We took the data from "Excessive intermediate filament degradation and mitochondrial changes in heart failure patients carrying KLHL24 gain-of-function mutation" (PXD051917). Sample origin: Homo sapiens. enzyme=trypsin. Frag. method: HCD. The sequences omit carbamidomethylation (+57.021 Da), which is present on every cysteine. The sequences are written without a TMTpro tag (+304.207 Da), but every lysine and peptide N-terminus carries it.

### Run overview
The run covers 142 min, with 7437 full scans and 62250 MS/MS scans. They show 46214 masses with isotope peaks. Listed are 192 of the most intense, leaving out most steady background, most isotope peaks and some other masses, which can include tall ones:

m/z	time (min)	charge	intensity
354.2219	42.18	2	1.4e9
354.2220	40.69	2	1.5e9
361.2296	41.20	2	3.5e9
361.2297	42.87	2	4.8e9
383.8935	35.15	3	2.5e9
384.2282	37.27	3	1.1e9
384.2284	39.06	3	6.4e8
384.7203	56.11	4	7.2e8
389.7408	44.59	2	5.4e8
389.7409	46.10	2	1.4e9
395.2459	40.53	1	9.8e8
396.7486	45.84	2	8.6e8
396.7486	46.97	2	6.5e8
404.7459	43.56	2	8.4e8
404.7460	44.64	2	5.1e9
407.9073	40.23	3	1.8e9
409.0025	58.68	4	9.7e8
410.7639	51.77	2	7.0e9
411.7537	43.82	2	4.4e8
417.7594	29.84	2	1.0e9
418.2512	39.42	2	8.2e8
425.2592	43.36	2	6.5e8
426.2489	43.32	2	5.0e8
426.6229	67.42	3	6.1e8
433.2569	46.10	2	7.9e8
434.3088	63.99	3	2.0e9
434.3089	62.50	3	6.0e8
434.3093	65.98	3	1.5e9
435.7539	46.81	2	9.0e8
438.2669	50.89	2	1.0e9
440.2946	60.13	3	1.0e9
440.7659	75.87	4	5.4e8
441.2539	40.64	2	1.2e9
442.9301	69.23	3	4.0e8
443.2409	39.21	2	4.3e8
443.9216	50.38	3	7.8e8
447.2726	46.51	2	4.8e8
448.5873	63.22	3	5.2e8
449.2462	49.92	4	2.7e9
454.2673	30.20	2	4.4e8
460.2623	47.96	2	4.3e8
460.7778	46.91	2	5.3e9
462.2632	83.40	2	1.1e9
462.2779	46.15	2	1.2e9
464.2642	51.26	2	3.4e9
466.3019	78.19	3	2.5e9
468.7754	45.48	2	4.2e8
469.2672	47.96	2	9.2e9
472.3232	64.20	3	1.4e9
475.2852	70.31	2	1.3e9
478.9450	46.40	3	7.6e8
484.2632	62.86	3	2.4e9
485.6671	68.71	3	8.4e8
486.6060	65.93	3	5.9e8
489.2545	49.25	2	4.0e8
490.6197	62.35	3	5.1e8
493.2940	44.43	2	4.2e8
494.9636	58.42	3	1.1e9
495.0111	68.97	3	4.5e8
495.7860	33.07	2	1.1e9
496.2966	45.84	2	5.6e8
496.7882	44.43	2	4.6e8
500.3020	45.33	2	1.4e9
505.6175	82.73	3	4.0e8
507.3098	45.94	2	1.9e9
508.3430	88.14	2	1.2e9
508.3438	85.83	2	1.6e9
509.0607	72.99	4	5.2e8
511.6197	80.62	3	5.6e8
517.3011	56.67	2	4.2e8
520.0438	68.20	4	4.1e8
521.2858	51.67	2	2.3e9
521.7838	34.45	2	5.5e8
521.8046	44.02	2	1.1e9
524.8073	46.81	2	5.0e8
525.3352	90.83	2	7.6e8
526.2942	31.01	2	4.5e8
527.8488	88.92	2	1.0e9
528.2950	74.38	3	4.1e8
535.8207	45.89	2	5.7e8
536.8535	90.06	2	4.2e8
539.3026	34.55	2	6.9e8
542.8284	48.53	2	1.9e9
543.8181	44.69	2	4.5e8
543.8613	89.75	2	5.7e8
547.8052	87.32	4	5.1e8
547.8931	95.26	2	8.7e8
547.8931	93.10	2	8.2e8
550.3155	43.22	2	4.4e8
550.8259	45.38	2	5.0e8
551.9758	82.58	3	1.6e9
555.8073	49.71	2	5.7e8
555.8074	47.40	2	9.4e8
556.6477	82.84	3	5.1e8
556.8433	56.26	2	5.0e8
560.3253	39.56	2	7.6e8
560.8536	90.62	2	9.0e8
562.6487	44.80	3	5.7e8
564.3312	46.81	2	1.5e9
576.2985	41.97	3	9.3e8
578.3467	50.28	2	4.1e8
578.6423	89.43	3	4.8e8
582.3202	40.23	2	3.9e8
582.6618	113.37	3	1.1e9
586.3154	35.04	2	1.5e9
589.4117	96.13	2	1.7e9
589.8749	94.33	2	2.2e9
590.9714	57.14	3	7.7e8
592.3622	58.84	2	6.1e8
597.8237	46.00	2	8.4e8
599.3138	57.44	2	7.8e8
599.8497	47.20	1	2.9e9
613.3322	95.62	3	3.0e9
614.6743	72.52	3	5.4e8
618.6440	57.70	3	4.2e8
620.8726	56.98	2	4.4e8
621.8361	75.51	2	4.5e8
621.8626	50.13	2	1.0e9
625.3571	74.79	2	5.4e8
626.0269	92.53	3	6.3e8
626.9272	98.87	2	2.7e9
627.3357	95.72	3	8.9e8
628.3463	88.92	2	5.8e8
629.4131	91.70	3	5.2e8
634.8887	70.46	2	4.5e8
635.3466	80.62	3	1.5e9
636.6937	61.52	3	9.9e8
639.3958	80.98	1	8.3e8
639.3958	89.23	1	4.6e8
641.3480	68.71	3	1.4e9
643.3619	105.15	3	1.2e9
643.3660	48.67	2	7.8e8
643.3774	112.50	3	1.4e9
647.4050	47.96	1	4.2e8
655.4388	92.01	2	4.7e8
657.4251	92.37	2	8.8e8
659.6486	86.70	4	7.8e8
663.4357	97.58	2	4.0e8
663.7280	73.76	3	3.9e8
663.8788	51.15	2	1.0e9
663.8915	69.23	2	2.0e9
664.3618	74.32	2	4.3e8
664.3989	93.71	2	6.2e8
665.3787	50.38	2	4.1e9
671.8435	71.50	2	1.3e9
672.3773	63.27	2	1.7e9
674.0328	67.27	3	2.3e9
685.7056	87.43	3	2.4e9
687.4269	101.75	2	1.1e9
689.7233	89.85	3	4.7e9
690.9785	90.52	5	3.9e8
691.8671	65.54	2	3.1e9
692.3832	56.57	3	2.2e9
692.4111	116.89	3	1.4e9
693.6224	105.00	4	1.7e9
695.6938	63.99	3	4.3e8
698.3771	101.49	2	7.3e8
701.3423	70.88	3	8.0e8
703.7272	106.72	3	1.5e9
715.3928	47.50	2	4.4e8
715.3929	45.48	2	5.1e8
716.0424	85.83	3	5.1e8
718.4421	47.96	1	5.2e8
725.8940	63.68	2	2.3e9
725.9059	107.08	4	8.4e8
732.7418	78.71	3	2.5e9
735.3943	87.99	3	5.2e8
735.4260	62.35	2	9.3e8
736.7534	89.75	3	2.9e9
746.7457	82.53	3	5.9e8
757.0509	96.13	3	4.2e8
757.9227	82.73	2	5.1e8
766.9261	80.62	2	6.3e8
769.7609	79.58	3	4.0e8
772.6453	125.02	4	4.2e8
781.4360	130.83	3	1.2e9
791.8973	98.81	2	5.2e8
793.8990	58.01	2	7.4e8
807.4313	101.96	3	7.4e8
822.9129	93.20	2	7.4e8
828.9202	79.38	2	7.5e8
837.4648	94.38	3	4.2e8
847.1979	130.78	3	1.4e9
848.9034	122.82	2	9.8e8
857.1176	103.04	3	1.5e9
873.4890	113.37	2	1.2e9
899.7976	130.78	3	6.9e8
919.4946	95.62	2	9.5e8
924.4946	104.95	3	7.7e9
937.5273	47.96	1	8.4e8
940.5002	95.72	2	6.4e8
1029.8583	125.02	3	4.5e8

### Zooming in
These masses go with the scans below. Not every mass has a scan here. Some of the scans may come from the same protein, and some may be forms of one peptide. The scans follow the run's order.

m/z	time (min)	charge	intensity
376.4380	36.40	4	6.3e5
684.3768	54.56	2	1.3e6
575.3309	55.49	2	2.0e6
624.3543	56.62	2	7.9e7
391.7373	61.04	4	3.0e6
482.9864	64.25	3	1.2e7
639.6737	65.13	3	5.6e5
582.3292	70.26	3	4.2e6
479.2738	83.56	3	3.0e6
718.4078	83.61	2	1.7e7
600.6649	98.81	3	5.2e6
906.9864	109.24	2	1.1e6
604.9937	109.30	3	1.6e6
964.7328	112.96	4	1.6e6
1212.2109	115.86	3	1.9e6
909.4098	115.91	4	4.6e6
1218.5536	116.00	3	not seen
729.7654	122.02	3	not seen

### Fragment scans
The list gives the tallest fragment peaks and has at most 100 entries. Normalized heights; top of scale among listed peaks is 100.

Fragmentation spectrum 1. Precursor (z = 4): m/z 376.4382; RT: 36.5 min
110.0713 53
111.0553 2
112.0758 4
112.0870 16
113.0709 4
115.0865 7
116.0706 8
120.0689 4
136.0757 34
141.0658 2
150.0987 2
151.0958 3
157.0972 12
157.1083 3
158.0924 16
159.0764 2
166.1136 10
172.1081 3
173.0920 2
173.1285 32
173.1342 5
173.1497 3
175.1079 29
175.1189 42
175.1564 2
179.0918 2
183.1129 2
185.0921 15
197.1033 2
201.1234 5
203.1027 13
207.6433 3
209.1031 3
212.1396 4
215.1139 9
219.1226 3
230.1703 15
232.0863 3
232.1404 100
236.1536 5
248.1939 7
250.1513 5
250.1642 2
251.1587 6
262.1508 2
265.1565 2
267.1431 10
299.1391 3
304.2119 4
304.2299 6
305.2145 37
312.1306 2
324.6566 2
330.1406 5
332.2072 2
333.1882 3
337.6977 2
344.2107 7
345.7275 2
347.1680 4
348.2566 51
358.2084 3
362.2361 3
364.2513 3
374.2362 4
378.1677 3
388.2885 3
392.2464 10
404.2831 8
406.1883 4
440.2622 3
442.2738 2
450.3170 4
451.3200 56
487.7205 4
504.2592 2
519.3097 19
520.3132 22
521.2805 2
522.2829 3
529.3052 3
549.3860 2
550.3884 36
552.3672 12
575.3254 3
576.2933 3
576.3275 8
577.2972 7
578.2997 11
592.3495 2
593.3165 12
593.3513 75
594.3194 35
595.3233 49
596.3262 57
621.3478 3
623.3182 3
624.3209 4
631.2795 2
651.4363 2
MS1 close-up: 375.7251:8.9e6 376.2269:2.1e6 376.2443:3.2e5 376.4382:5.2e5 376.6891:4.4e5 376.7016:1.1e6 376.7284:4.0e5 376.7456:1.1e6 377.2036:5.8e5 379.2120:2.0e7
Top candidate: SHYYDSDRR, 0.99
Protein: Histone-lysine N-methyltransferase SETD2 (SETD2, Q9BYW2)
Assignments:
* 110.0713 = imm H
* 175.1189 = y1
* 305.2145 = whole tag
* 136.0757 = imm Y
* 158.0924 = y1-NH3
* 112.0870 = imm R-NH3
* 267.1431 = y4++
* 392.2464 = b1
* 166.1136 = y2++
* 215.1139 = y3-NH3++
* 406.1883 = y6++
* 487.7205 = y7++
* 157.1083 = y1-H2O
* 529.3052 = b2
* 364.2513 = a1
* 631.2795 = y5-NH3
* 265.1565 = b2++
* 324.6566 = y5++

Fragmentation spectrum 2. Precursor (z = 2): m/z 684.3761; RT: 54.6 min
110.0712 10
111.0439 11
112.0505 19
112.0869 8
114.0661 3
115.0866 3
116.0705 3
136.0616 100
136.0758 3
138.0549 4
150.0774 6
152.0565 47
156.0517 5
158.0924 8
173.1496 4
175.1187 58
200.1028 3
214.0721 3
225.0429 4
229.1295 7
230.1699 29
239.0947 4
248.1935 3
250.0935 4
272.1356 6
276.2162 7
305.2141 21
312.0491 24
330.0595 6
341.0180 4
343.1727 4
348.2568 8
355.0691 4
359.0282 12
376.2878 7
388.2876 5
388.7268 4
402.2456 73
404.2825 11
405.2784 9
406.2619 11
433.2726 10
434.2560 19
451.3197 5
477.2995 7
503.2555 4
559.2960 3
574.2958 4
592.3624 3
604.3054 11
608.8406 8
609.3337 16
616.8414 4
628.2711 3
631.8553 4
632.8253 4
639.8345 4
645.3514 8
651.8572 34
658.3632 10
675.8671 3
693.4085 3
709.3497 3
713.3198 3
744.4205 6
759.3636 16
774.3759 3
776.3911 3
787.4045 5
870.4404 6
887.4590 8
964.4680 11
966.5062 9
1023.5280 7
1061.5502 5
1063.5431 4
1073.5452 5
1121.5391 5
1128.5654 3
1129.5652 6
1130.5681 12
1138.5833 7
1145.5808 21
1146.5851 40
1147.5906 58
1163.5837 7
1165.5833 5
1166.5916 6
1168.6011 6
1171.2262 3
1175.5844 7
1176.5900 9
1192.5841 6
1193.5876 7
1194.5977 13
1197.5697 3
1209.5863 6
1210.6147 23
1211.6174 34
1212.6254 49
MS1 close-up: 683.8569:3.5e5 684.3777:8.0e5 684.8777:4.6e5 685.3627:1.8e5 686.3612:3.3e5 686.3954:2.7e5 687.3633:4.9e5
Top candidate: VSTTTGDGVAR, 0.99
Protein: DENN domain-containing protein 1A (DENND1A, Q8TEH3)
Assignments:
* 402.2456 = y4
* 175.1187 = y1
* 305.2141 = whole tag
* 759.3636 = y8-NH3
* 964.4680 = y10
* 404.2825 = b1
* 966.5062 = b7
* 158.0924 = y1-NH3
* 112.0869 = imm R-NH3
* 229.1295 = y2-NH3
* 376.2878 = a1
* 1023.5280 = b8
* 574.2958 = y6
* 675.8671 = prec-NH3++
* 776.3911 = y8
* 592.3624 = b3
* 693.4085 = b4
Probably mixed in: QM(ox)EVAQANR (2+), giving y5 559.2960, y6 658.3632, b3 709.3497, y7 787.4045

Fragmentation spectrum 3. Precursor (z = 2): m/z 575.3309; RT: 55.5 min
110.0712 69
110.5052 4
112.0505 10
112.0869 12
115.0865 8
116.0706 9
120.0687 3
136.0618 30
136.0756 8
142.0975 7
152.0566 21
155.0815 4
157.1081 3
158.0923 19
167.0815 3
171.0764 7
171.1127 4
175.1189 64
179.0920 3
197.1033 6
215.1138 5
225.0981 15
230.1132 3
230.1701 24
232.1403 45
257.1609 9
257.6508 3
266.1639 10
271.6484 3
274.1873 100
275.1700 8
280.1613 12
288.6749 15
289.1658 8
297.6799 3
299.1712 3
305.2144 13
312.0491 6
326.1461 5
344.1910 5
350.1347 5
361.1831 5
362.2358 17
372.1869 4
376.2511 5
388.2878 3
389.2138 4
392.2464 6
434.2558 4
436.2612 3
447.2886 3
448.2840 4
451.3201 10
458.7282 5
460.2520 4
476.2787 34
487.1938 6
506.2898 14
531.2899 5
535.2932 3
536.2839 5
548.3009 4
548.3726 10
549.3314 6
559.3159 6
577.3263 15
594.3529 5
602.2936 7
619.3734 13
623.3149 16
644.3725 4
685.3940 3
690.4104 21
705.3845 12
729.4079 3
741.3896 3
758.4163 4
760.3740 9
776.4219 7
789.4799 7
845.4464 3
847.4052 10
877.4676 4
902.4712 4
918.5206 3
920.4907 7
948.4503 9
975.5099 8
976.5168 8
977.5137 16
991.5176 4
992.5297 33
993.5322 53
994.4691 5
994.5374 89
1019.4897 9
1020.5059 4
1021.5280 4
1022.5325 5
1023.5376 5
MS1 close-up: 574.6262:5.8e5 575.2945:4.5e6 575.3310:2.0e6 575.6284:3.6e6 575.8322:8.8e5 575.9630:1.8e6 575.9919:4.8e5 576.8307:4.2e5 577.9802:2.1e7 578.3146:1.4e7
Top candidate: SNIAVEGR, 0.99
Protein: DENN domain-containing protein 1A (DENND1A, Q8TEH3)
Assignments:
* 175.1189 = y1
* 232.1403 = y2
* 690.4104 = b4
* 158.0923 = y1-NH3
* 506.2898 = b2
* 305.2144 = whole tag
* 619.3734 = b3
* 112.0869 = imm R-NH3
* 789.4799 = b5
* 392.2464 = b1
* 361.1831 = y3
* 215.1138 = y2-NH3
* 531.2899 = y5
* 644.3725 = y6
* 758.4163 = y7
* 460.2520 = y4
* 741.3896 = y7-NH3
* 157.1081 = y1-H2O
* 918.5206 = b6

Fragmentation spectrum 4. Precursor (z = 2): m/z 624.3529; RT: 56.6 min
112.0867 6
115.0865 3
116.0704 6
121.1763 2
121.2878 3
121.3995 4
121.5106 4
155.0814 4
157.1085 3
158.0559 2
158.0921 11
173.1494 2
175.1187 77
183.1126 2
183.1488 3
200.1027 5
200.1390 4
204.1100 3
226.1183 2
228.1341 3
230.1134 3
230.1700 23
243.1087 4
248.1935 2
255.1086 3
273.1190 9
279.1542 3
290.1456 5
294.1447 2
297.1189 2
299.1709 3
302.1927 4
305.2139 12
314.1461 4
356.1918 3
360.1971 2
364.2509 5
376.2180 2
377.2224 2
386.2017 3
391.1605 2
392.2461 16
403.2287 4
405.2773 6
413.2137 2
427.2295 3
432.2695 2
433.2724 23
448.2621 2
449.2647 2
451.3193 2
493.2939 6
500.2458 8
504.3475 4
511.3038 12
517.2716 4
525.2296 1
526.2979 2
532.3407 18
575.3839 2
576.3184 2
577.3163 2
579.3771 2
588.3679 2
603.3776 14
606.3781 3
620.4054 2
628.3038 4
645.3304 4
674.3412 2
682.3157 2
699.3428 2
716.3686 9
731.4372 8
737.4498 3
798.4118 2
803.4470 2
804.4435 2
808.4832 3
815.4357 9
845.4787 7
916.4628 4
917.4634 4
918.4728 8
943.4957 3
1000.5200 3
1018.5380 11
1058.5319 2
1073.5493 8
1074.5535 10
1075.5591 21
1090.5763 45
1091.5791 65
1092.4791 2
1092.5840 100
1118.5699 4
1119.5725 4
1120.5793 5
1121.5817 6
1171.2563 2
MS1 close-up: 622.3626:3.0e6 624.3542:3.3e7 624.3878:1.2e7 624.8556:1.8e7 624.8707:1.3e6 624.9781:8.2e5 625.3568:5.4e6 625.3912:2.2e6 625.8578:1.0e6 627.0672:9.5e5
Top candidate: QVAQNLDR, 0.99
Protein: Delta-1-pyrroline-5-carboxylate dehydrogenase, mitochondrial (ALDH4A1, P30038)
Assignments:
* 175.1187 = y1
* 433.2724 = b1
* 532.3407 = b2
* 603.3776 = b3
* 305.2139 = whole tag
* 158.0921 = y1-NH3
* 716.3686 = y6
* 273.1190 = y2-NH3
* 815.4357 = y7
* 500.2458 = y4-NH3
* 731.4372 = b4
* 845.4787 = b5
* 112.0867 = imm R-NH3
* 405.2773 = a1
* 290.1456 = y2
* 403.2287 = y3
* 517.2716 = y4
* 645.3304 = y5
* 314.1461 = int(AQN)
* 628.3038 = y5-NH3
* 504.3475 = a2
* 299.1709 = int(VAQ)
* 386.2017 = y3-NH3
* 157.1085 = y1-H2O
* 356.1918 = int(QNL)
* 427.2295 = int(AQNL)
* 699.3428 = y6-NH3
* 413.2137 = int(VAQN)
* 798.4118 = y7-NH3
* 575.3839 = a3

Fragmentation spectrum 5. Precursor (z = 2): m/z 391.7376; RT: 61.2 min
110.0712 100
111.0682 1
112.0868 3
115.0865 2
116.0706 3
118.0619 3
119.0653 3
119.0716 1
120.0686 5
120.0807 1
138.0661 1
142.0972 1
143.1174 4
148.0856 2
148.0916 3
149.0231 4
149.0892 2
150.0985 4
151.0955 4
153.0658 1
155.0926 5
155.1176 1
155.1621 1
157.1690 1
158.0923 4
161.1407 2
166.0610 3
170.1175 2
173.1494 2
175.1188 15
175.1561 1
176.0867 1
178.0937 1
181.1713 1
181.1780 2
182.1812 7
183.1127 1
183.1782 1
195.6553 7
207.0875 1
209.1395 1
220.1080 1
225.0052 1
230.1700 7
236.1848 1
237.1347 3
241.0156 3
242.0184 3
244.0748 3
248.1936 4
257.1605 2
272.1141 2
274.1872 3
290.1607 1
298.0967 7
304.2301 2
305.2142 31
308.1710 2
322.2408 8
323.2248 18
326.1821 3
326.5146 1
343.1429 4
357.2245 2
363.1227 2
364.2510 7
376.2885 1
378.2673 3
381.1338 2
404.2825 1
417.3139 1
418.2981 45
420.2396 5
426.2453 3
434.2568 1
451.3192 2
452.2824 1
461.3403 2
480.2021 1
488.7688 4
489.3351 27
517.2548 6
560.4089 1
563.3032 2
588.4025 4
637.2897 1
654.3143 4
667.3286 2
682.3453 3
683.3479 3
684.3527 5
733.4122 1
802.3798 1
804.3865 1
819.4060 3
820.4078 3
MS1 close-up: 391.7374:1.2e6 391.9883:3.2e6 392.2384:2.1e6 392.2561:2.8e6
Top candidate: unknown

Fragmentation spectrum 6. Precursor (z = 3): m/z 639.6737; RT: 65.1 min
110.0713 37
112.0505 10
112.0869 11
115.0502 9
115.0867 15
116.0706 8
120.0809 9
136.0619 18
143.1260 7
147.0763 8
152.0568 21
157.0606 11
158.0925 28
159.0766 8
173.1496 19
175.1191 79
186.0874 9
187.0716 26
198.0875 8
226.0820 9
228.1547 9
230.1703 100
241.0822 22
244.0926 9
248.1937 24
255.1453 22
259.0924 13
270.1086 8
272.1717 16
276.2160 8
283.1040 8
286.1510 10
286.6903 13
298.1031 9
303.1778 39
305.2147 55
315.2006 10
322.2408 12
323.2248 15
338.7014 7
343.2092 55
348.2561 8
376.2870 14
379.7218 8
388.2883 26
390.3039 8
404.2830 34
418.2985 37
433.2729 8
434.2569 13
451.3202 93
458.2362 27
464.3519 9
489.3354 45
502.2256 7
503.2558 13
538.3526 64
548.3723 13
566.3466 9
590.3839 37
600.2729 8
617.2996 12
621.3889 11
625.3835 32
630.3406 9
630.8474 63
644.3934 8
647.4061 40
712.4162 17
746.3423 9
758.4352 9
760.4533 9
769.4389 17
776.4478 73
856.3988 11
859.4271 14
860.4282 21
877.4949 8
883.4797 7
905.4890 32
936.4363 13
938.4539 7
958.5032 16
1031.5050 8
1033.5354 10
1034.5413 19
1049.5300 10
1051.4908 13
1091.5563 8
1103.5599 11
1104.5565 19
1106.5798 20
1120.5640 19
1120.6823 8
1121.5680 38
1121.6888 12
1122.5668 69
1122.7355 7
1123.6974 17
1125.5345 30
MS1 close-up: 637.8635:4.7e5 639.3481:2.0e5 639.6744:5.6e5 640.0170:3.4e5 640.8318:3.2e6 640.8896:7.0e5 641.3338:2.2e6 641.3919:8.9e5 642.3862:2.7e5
Top candidate: LATGEEEGGGSSSK, 0.99
Protein: Tyrosine-protein kinase ABL1 (ABL1, P00519)
Assignments:
* 451.3202 = y1
* 776.4478 = b5
* 538.3526 = y2
* 305.2147 = whole tag
* 489.3354 = b2
* 647.4061 = b4
* 590.3839 = b3
* 418.2985 = b1
* 905.4890 = b6
* 625.3835 = y3
* 1034.5413 = b7
* 712.4162 = y4
* 769.4389 = y5
* 758.4352 = b5-H2O
* 226.0820 = int(EGG-H2O)
* 244.0926 = int(EGG)
* 1091.5563 = b8
* 390.3039 = a1
* 877.4949 = a6
* 883.4797 = y7

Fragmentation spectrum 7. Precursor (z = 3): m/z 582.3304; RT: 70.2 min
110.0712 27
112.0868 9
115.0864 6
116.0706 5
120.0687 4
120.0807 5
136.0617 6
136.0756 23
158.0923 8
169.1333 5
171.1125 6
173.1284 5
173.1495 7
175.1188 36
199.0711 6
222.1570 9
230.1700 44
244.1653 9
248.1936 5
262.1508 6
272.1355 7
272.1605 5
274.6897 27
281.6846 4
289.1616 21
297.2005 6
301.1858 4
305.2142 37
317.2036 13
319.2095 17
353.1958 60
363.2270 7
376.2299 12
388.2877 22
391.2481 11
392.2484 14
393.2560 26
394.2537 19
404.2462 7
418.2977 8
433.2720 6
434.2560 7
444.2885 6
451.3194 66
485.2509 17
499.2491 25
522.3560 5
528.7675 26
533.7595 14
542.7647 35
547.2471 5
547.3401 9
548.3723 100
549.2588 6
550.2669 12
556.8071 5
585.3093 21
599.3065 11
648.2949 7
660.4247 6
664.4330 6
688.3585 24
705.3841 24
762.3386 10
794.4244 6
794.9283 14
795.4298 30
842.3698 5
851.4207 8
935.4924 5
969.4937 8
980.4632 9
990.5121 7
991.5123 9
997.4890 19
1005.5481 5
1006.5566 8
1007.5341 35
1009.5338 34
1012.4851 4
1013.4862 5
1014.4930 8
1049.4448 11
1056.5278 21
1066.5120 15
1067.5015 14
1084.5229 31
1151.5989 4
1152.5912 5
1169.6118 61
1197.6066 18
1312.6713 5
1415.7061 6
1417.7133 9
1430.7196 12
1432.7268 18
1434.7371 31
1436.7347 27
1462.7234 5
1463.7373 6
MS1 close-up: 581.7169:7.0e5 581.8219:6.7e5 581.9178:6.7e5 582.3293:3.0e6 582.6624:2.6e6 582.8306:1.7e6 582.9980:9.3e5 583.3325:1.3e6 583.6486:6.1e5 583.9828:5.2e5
Top candidate: REDYESLPK, 0.98
Protein: Deoxynucleoside triphosphate triphosphohydrolase SAMHD1 (SAMHD1, Q9Y3Z3)
Assignments:
* 548.3723 = y2
* 451.3194 = y1
* 1169.6118 = a7
* 353.1958 = b3++
* 305.2142 = whole tag
* 542.7647 = b6++
* 1084.5229 = b6
* 274.6897 = y2++
* 499.2491 = b5++
* 705.3841 = b3
* 688.3585 = b3-NH3
* 136.0756 = imm Y
* 1056.5278 = a6
* 997.4890 = b5
* 1197.6066 = b7
* 1066.5120 = b6-H2O
* 533.7595 = b6-H2O++
* 1067.5015 = b6-NH3
* 599.3065 = b7++
* 980.4632 = b5-NH3
* 112.0868 = imm R-NH3
* 969.4937 = a5
* 851.4207 = b4-NH3

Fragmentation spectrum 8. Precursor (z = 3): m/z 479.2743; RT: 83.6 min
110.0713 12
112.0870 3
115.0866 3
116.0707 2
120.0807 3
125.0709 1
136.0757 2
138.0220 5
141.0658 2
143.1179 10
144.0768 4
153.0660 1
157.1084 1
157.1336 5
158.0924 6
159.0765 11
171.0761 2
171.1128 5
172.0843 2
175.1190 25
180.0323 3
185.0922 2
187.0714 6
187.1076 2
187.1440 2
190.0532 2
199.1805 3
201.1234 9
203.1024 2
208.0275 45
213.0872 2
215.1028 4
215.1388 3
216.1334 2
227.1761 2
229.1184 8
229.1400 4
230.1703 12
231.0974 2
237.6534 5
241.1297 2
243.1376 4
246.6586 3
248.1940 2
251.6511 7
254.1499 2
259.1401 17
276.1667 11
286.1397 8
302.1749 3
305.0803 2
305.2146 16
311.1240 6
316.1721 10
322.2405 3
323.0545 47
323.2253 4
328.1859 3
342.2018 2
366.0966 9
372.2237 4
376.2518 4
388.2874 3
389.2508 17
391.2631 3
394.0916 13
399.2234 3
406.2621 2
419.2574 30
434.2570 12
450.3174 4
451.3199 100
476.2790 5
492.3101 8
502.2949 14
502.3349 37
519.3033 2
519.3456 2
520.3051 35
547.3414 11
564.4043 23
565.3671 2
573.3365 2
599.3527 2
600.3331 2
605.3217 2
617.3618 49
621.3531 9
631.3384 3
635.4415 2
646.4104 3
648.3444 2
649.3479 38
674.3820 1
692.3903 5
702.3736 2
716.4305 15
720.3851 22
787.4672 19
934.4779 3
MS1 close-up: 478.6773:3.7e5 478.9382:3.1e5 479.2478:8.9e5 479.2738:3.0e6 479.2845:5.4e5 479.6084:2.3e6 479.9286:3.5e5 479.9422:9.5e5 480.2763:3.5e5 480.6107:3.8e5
Top candidate: NTEAVDLITR, 0.99
Protein: Large ribosomal subunit protein bL27m (MRPL27, Q9P0M9)
Assignments:
* 617.3618 = y5
* 649.3479 = b3
* 502.3349 = y4
* 520.3051 = b2
* 419.2574 = b1
* 175.1190 = y1
* 720.3851 = b4
* 787.4672 = y7
* 389.2508 = y3
* 259.1401 = y2-NH3
* 305.2146 = whole tag
* 716.4305 = y6
* 502.2949 = b2-H2O
* 276.1667 = y2
* 143.1179 = int(AV-CO)
* 201.1234 = int(DL-CO)
* 621.3531 = a3
* 286.1397 = int(AVD)
* 492.3101 = a2
* 229.1184 = int(DL)
* 158.0924 = y1-NH3
* 692.3903 = a4
* 171.1128 = int(AV)
* 215.1028 = int(VD)
* 372.2237 = y3-NH3
* 199.1805 = int(LI-CO)
* 391.2631 = a1
* 328.1859 = int(VDL)
* 631.3384 = b3-H2O
* 399.2234 = int(AVDL)
* 112.0870 = imm R-NH3
* 215.1388 = int(IT)
* 934.4779 = b6
* 231.0974 = int(TE)
* 599.3527 = y5-H2O
* 600.3331 = y5-NH3
* 227.1761 = int(LI)
* 702.3736 = b4-H2O
* 342.2018 = int(DLI)
* 203.1024 = int(TE-CO)
* 187.1440 = int(IT-CO)
* 187.1076 = int(VD-CO)
* 213.0872 = int(TE-H2O)
* 157.1084 = y1-H2O

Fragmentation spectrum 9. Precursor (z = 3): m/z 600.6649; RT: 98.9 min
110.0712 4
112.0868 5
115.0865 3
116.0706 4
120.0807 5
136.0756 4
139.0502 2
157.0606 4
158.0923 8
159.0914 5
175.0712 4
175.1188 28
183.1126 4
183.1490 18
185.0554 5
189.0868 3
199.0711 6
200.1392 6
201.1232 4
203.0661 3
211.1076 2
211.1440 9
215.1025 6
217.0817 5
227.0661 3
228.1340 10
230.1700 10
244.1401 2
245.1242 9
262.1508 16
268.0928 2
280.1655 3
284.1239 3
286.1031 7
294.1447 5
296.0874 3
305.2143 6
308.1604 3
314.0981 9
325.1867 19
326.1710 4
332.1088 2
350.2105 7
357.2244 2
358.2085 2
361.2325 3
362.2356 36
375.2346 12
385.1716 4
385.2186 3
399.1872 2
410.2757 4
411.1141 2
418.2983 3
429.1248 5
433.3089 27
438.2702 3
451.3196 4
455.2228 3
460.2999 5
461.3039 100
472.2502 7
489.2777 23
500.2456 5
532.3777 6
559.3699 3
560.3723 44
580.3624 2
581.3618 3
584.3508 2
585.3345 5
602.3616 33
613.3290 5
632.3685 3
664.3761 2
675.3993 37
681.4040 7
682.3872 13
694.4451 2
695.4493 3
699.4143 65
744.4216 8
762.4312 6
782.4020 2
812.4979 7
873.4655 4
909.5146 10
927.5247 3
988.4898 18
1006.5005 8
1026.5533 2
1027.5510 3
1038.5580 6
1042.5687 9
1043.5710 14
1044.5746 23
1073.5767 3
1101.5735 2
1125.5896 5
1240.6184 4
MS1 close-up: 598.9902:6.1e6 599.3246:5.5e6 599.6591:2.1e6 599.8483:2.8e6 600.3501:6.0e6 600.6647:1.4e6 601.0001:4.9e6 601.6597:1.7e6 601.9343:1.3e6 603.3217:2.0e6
Top candidate: none found

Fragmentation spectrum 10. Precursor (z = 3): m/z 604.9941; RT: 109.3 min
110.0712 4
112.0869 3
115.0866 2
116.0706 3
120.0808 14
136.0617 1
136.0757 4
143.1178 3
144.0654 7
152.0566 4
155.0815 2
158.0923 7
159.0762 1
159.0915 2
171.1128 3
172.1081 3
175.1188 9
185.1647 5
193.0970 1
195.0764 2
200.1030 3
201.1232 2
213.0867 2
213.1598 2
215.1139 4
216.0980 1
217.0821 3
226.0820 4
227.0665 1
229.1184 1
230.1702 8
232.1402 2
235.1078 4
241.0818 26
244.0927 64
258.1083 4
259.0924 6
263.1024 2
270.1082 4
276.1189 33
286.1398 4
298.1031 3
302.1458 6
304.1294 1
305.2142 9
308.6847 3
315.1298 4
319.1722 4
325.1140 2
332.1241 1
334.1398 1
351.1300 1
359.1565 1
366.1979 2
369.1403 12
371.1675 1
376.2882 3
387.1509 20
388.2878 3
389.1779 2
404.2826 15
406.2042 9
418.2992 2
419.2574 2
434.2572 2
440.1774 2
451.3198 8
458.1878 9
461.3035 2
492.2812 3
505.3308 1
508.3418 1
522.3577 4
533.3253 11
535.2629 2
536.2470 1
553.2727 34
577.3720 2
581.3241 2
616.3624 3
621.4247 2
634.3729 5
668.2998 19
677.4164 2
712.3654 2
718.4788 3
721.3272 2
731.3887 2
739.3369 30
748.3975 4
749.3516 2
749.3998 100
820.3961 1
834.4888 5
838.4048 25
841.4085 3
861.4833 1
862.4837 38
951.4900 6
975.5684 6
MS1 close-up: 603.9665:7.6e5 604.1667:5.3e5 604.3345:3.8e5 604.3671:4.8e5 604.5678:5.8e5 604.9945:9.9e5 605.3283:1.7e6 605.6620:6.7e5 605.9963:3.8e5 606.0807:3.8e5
Top candidate: VETDIIVADFSSGR, 0.99
Protein: Inactive hydroxysteroid dehydrogenase-like protein 1 (HSDL1, Q3SXM5)
Assignments:
* 749.3998 = b4
* 862.4837 = b5
* 553.2727 = y5
* 739.3369 = y7
* 838.4048 = y8
* 668.2998 = y6
* 404.2826 = b1
* 120.0808 = imm F
* 533.3253 = b2
* 175.1188 = y1
* 305.2142 = whole tag
* 406.2042 = y4
* 158.0923 = y1-NH3
* 975.5684 = b6
* 951.4900 = y9
* 302.1458 = y3-NH3
* 185.1647 = int(IV-CO)
* 634.3729 = b3
* 834.4888 = a5
* 235.1078 = int(FS)
* 215.1139 = y2-NH3
* 286.1398 = int(VAD)
* 319.1722 = y3
* 143.1178 = int(VA-CO)
* 376.2882 = a1
* 616.3624 = b3-H2O
* 171.1128 = int(VA)
* 217.0821 = int(TD)
* 112.0869 = imm R-NH3
* 389.1779 = y4-NH3
* 263.1024 = int(DF)
* 232.1402 = y2
* 731.3887 = b4-H2O
* 213.1598 = int(IV)
* 535.2629 = y5-H2O
* 201.1232 = int(DI-CO)
* 721.3272 = y7-H2O
* 820.3961 = y8-H2O
* 536.2470 = y5-NH3
* 334.1398 = int(ADF)
* 505.3308 = a2
* 229.1184 = int(DI)

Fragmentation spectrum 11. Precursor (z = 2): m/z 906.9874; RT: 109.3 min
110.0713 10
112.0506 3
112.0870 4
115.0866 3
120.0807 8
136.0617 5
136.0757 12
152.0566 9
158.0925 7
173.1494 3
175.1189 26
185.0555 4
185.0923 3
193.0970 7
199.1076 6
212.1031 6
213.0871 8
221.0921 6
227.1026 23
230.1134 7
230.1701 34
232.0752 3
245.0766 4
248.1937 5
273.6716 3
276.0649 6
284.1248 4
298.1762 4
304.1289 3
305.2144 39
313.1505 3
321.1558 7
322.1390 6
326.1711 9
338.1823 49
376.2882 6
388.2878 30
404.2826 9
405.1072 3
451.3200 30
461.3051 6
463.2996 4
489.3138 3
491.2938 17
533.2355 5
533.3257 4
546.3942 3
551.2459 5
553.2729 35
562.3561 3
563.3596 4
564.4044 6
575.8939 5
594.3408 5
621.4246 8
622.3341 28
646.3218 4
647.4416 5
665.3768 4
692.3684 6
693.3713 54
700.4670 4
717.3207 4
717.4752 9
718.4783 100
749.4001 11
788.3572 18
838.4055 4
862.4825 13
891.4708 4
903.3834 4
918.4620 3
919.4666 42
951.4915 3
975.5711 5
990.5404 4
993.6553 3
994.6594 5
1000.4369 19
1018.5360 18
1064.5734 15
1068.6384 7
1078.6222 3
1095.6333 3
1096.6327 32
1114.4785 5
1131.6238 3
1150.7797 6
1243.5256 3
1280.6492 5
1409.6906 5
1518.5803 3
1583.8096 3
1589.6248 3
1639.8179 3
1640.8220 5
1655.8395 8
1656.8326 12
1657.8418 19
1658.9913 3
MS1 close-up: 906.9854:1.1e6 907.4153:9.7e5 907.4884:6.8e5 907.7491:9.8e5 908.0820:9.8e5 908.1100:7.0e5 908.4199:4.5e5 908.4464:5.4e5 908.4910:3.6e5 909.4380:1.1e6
The same neutral mass as scan 10, at another charge and at about the same time. Recurring here: scan 10's b2, b4, b5, b6, y1, y5, y8 and y9.
Top candidate: VETDIIVADFSSGR, 0.90
Protein: Inactive hydroxysteroid dehydrogenase-like protein 1 (HSDL1, Q3SXM5)
Assignments:
* 305.2144 = whole tag
* 553.2729 = y5
* 175.1189 = y1
* 1064.5734 = y10
* 862.4825 = b5
* 749.4001 = b4
* 404.2826 = b1
* 120.0807 = imm F
* 158.0925 = y1-NH3
* 376.2882 = a1
* 1409.6906 = y13
* 975.5711 = b6
* 1280.6492 = y12
* 112.0870 = imm R-NH3
* 533.3257 = b2
* 838.4055 = y8
* 951.4915 = y9

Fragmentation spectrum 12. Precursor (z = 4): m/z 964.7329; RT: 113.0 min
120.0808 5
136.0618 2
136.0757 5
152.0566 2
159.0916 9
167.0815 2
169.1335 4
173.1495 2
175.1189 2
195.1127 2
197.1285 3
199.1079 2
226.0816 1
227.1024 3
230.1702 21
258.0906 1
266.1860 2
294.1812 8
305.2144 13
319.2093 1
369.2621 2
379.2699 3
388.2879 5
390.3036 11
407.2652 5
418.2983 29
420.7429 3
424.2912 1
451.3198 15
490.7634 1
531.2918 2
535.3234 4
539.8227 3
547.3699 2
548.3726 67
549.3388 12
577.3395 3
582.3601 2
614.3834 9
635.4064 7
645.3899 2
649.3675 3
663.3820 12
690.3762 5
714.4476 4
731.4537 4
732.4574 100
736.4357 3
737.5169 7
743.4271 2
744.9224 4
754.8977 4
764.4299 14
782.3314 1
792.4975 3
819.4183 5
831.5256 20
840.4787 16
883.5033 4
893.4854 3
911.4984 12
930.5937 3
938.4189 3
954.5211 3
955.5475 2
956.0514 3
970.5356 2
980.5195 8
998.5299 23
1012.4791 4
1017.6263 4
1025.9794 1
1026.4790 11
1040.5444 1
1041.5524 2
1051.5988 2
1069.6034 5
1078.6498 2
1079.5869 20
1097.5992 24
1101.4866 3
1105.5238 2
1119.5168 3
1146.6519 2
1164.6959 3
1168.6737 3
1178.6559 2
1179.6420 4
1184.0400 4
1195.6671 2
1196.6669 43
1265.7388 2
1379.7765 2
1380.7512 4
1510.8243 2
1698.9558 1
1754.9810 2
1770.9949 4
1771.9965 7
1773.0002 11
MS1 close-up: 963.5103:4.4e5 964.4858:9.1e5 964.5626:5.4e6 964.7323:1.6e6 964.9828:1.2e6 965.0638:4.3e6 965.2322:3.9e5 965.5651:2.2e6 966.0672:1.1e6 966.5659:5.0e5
Top candidate: CDDSVGYFVEPCIVESKDPQEPIMK via the M+1 peak, 0.70 or something else, 0.30
Protein: Delta-1-pyrroline-5-carboxylate dehydrogenase, mitochondrial (ALDH4A1, P30038), if the peptide is right
Assignments:
* 451.3198 = y1
* 305.2144 = whole tag
* 120.0808 = imm F
* 136.0757 = imm Y
* 938.4189 = b6
* 792.4975 = y4
* 1101.4866 = b7
* 582.3601 = y2
* 1146.6519 = y7
* 782.3314 = b4

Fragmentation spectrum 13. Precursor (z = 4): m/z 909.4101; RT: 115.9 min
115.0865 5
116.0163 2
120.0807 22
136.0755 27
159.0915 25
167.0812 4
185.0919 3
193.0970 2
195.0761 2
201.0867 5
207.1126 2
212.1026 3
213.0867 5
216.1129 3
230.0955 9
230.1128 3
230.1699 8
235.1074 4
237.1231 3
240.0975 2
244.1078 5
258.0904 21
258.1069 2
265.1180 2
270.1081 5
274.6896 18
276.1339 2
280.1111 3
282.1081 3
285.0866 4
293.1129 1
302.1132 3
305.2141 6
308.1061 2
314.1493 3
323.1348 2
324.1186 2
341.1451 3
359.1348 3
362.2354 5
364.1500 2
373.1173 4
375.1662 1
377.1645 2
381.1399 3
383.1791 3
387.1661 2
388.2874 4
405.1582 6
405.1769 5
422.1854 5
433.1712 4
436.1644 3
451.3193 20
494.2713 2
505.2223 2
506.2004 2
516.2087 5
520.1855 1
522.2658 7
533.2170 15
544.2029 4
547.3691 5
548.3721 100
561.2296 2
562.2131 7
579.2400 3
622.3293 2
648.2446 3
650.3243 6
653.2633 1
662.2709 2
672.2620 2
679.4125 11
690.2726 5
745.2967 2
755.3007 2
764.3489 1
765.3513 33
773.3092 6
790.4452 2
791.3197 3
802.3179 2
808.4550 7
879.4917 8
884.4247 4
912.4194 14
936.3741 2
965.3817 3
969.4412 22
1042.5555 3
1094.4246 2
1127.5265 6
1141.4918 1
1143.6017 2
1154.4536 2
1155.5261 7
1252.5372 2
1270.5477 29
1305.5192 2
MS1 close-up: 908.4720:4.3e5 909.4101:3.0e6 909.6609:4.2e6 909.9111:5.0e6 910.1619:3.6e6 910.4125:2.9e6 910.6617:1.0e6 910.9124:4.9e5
Top candidate: GCQDFGWDPCFQPDGYEQTYAEMPK, 0.99
Protein: Inosine triphosphate pyrophosphatase (ITPA, Q9BY32)
Assignments:
* 548.3721 = y2
* 765.3513 = b4
* 1270.5477 = b8
* 136.0755 = imm Y
* 159.0915 = imm W
* 969.4412 = b6
* 120.0807 = imm F
* 258.0904 = int(PC)
* 451.3193 = y1
* 274.6896 = y2++
* 533.2170 = int(PCFQ)
* 912.4194 = b5
* 679.4125 = y3
* 230.0955 = int(PC-CO)
* 879.4917 = y5
* 808.4550 = y4
* 522.2658 = b2
* 1155.5261 = b7
* 562.2131 = int(PDGYE)
* 1127.5265 = a7
* 650.3243 = b3
* 305.2141 = whole tag
* 405.1582 = int(PCF)
* 270.1081 = int(PDG)
* 690.2726 = int(PDGYEQ)
* 213.0867 = int(DP)
* 362.2354 = b1
* 244.1078 = int(GW)
* 201.0867 = int(AE)
* 373.1173 = int(DPC)
* 235.1074 = int(YA)
* 433.1712 = int(PDGY)
* 884.4247 = a5
* 436.1644 = int(CFQ)
* 280.1111 = int(CF-CO)
* 185.0919 = int(DP-CO)
* 341.1451 = int(QPD)
* 359.1348 = int(GWD)
* 1042.5555 = y6
* 212.1026 = int(QT-H2O)
* 216.1129 = int(GW-CO)
* 237.1231 = int(TY-CO)
* 302.1132 = int(WD)
* 230.1128 = int(QT)
* 207.1126 = int(YA-CO)
* 240.0975 = int(EQ-H2O)
* 364.1500 = int(YAE)
* 265.1180 = int(TY)
* 790.4452 = y4-H2O
* 308.1061 = int(CF)
* 745.2967 = int(PCFQPD)
* 506.2004 = int(DFGW)
* 494.2713 = a2
* 276.1339 = int(FQ)
* 622.3293 = a3
* 1143.6017 = y7
* 1252.5372 = b8-H2O
* 258.1069 = int(EQ)
* 520.1855 = int(DPCF)
* 293.1129 = int(YE)

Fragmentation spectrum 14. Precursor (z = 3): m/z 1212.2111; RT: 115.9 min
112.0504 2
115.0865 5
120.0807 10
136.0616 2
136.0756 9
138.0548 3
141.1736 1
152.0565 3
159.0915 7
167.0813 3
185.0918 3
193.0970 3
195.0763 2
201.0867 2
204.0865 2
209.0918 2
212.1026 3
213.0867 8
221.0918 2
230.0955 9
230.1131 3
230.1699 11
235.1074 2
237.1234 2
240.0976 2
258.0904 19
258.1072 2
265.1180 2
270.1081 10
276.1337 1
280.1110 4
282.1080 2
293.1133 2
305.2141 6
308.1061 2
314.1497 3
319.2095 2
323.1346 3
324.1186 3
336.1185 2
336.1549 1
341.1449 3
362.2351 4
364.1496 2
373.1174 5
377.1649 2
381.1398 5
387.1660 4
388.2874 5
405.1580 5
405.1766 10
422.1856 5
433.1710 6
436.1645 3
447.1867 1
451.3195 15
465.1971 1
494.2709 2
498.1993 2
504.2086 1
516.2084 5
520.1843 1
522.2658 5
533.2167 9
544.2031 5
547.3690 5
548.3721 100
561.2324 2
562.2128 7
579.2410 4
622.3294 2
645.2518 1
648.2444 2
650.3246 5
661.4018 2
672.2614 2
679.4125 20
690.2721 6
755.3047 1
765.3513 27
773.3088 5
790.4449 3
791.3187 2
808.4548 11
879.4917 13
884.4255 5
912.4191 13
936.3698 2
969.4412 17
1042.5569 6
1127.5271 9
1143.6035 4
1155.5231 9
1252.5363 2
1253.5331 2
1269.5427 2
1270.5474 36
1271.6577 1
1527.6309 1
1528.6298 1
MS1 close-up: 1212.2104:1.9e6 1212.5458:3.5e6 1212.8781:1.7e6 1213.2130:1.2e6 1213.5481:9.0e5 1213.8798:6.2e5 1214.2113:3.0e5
The same neutral mass as scan 13, in a different charge state and at about the same time. Shared peaks include that scan's b8, y1, y2, y3, y4, y5, y6 and y7.
Top candidate: GCQDFGWDPCFQPDGYEQTYAEMPK, 0.99
Protein: Inosine triphosphate pyrophosphatase (ITPA, Q9BY32)
Assignments:
* 548.3721 = y2
* 1270.5474 = b8
* 765.3513 = b4
* 679.4125 = y3
* 258.0904 = int(PC)
* 969.4412 = b6
* 451.3195 = y1
* 879.4917 = y5
* 912.4191 = b5
* 808.4548 = y4
* 270.1081 = int(PDG)
* 120.0807 = imm F
* 533.2167 = int(PCFQ)
* 1127.5271 = a7
* 230.0955 = int(PC-CO)
* 1155.5231 = b7
* 136.0756 = imm Y
* 213.0867 = int(DP)
* 562.2128 = int(PDGYE)
* 159.0915 = imm W
* 305.2141 = whole tag
* 433.1710 = int(PDGY)
* 690.2721 = int(PDGYEQ)
* 1042.5569 = y6
* 650.3246 = b3
* 522.2658 = b2
* 884.4255 = a5
* 373.1174 = int(DPC)
* 405.1580 = int(PCF)
* 362.2351 = b1
* 1143.6035 = y7
* 280.1110 = int(CF-CO)
* 185.0918 = int(DP-CO)
* 790.4449 = y4-H2O
* 230.1131 = int(QT)
* 436.1645 = int(CFQ)
* 341.1449 = int(QPD)
* 193.0970 = int(GY-CO)
* 212.1026 = int(QT-H2O)
* 265.1180 = int(TY)
* 1253.5331 = b8-H2O 13C
* 201.0867 = int(AE)
* 240.0976 = int(EQ-H2O)
* 1252.5363 = b8-H2O
* 258.1072 = int(EQ)
* 221.0918 = int(GY)
* 494.2709 = a2
* 293.1133 = int(YE)
* 235.1074 = int(YA)
* 364.1496 = int(YAE)
* 308.1061 = int(CF)
* 622.3294 = a3
* 237.1234 = int(TY-CO)
* 661.4018 = y3-H2O
* 336.1185 = int(DGY)
* 465.1971 = int(TYAE)
* 336.1549 = int(TYA)
* 1528.6298 = b10 13C
* 276.1337 = int(FQ)
* 1271.6577 = y8
* 520.1843 = int(DPCF)
* 1527.6309 = b10

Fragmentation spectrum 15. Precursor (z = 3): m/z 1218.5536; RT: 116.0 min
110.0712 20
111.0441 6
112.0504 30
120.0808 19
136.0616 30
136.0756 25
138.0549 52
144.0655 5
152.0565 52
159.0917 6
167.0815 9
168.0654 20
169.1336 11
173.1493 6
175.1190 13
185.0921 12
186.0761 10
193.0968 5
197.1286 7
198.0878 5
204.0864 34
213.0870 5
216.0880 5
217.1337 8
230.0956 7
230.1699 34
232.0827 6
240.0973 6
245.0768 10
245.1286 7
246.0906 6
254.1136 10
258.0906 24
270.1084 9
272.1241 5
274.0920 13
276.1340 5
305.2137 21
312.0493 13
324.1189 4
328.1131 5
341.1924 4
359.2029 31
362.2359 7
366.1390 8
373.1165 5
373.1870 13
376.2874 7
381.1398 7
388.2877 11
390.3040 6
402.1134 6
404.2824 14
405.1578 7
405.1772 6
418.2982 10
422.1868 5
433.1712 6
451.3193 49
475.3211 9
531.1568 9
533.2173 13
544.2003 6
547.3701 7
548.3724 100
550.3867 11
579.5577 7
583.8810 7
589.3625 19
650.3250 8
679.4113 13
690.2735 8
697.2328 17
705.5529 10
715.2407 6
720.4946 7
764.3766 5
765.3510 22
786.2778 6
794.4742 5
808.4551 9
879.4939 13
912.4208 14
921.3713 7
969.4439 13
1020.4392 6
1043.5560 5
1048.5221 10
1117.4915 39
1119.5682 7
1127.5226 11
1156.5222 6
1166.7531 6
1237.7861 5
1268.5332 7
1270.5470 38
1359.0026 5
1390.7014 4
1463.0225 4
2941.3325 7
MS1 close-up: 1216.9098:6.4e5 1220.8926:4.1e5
Top candidate: GCQDFGWDP(ox)CFQPDGYEQTYAEMPK via the M+3 peak, 0.45 or GCQDFGWDPCFQP(ox)DGYEQTYAEMPK via the M+3 peak, 0.40 or something else, 0.15
The doubt is over which residue is modified.
Protein: Inosine triphosphate pyrophosphatase (ITPA, Q9BY32)
Assignments, taking the likeliest candidate:
* 548.3724 = y2
* 451.3193 = y1
* 1270.5470 = b8
* 136.0756 = imm Y
* 765.3510 = b4
* 305.2137 = whole tag
* 120.0808 = imm F
* 912.4208 = b5
* 969.4439 = b6
* 533.2173 = int(CFQP)
* 373.1870 = int(FQP)
* 679.4113 = y3
* 879.4939 = y5
* 808.4551 = y4
* 270.1084 = int(PDG)
* 650.3250 = b3
* 690.2735 = int(PDGYEQ)
* 362.2359 = b1
* 433.1712 = int(PDGY)
* 159.0917 = imm W

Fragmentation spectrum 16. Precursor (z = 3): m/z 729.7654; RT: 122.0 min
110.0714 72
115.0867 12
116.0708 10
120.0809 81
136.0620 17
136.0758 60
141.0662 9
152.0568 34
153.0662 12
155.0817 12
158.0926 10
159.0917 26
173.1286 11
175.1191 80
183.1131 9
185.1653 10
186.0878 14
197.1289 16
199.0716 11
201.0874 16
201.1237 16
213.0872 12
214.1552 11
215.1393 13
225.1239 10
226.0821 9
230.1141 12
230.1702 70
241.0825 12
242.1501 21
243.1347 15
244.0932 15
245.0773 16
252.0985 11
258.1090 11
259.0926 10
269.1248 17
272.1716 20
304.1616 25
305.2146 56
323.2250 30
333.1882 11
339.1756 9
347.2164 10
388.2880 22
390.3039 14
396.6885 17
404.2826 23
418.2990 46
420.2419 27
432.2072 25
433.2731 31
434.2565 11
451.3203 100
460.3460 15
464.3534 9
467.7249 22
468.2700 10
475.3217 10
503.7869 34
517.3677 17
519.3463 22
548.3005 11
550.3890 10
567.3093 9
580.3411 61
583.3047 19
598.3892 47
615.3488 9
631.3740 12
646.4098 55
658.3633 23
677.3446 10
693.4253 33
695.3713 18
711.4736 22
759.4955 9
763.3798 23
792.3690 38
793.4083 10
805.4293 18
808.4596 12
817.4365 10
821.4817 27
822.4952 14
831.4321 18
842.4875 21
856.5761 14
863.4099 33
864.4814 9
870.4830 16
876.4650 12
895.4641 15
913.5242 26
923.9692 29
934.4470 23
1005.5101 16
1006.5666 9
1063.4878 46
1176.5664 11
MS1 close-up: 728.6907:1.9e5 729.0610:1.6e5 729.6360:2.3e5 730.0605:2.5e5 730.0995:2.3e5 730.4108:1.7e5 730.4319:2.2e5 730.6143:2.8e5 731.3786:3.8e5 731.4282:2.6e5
Top candidate: QFLQNATQLQLFK, 0.99
Protein: DENN domain-containing protein 1A (DENND1A, Q8TEH3)
Assignments:
* 451.3203 = y1
* 120.0809 = imm F
* 580.3411 = b2
* 305.2146 = whole tag
* 598.3892 = y2
* 693.4253 = b3
* 433.2731 = b1
* 821.4817 = b4
* 711.4736 = y3
* 1006.5666 = b6
Probably mixed in: NEEDAAELVALAQAVNAR (3+), giving y1 175.1191, b2 548.3005, y6 658.3633, b3 677.3446, b4 792.3690, y8 842.4875, b5 863.4099, y9 913.5242, b6 934.4470, b7 1063.4878, b8 1176.5664

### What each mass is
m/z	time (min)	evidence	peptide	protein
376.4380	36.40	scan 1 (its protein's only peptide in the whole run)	SHYYDSDRR	SETD2 (rests on one peptide)
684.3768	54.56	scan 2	VSTTTGDGVAR	DENND1A
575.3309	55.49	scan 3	SNIAVEGR	DENND1A
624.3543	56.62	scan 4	QVAQNLDR	ALDH4A1
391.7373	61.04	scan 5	unknown	-
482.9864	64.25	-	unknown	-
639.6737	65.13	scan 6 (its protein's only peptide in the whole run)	LATGEEEGGGSSSK	ABL1 (rests on one peptide)
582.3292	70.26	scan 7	REDYESLPK	SAMHD1
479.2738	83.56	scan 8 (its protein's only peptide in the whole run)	NTEAVDLITR	MRPL27 (rests on one peptide)
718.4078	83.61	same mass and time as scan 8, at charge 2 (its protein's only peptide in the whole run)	NTEAVDLITR	MRPL27 (rests on one peptide)
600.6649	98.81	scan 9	unknown	-
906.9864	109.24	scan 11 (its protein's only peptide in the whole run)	VETDIIVADFSSGR	HSDL1 (rests on one peptide)
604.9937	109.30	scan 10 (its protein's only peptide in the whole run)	VETDIIVADFSSGR	HSDL1 (rests on one peptide)
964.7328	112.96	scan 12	CDDSVGYFVEPCIVESKDPQEPIMK via the M+1 peak (uncertain)	ALDH4A1, if the peptide is right
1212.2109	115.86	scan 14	GCQDFGWDPCFQPDGYEQTYAEMPK	ITPA
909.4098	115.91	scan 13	GCQDFGWDPCFQPDGYEQTYAEMPK	ITPA
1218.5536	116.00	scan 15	GCQDFGWDP(ox)CFQPDGYEQTYAEMPK via the M+3 peak (site uncertain)	ITPA
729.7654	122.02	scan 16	QFLQNATQLQLFK	DENND1A

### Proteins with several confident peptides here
- Scans 2, 3 and 16: 3 peptides of DENN domain-containing protein 1A (DENND1A, Q8TEH3). These scans cover residues 300-310, 353-365 and 510-517 of its 1009 residues.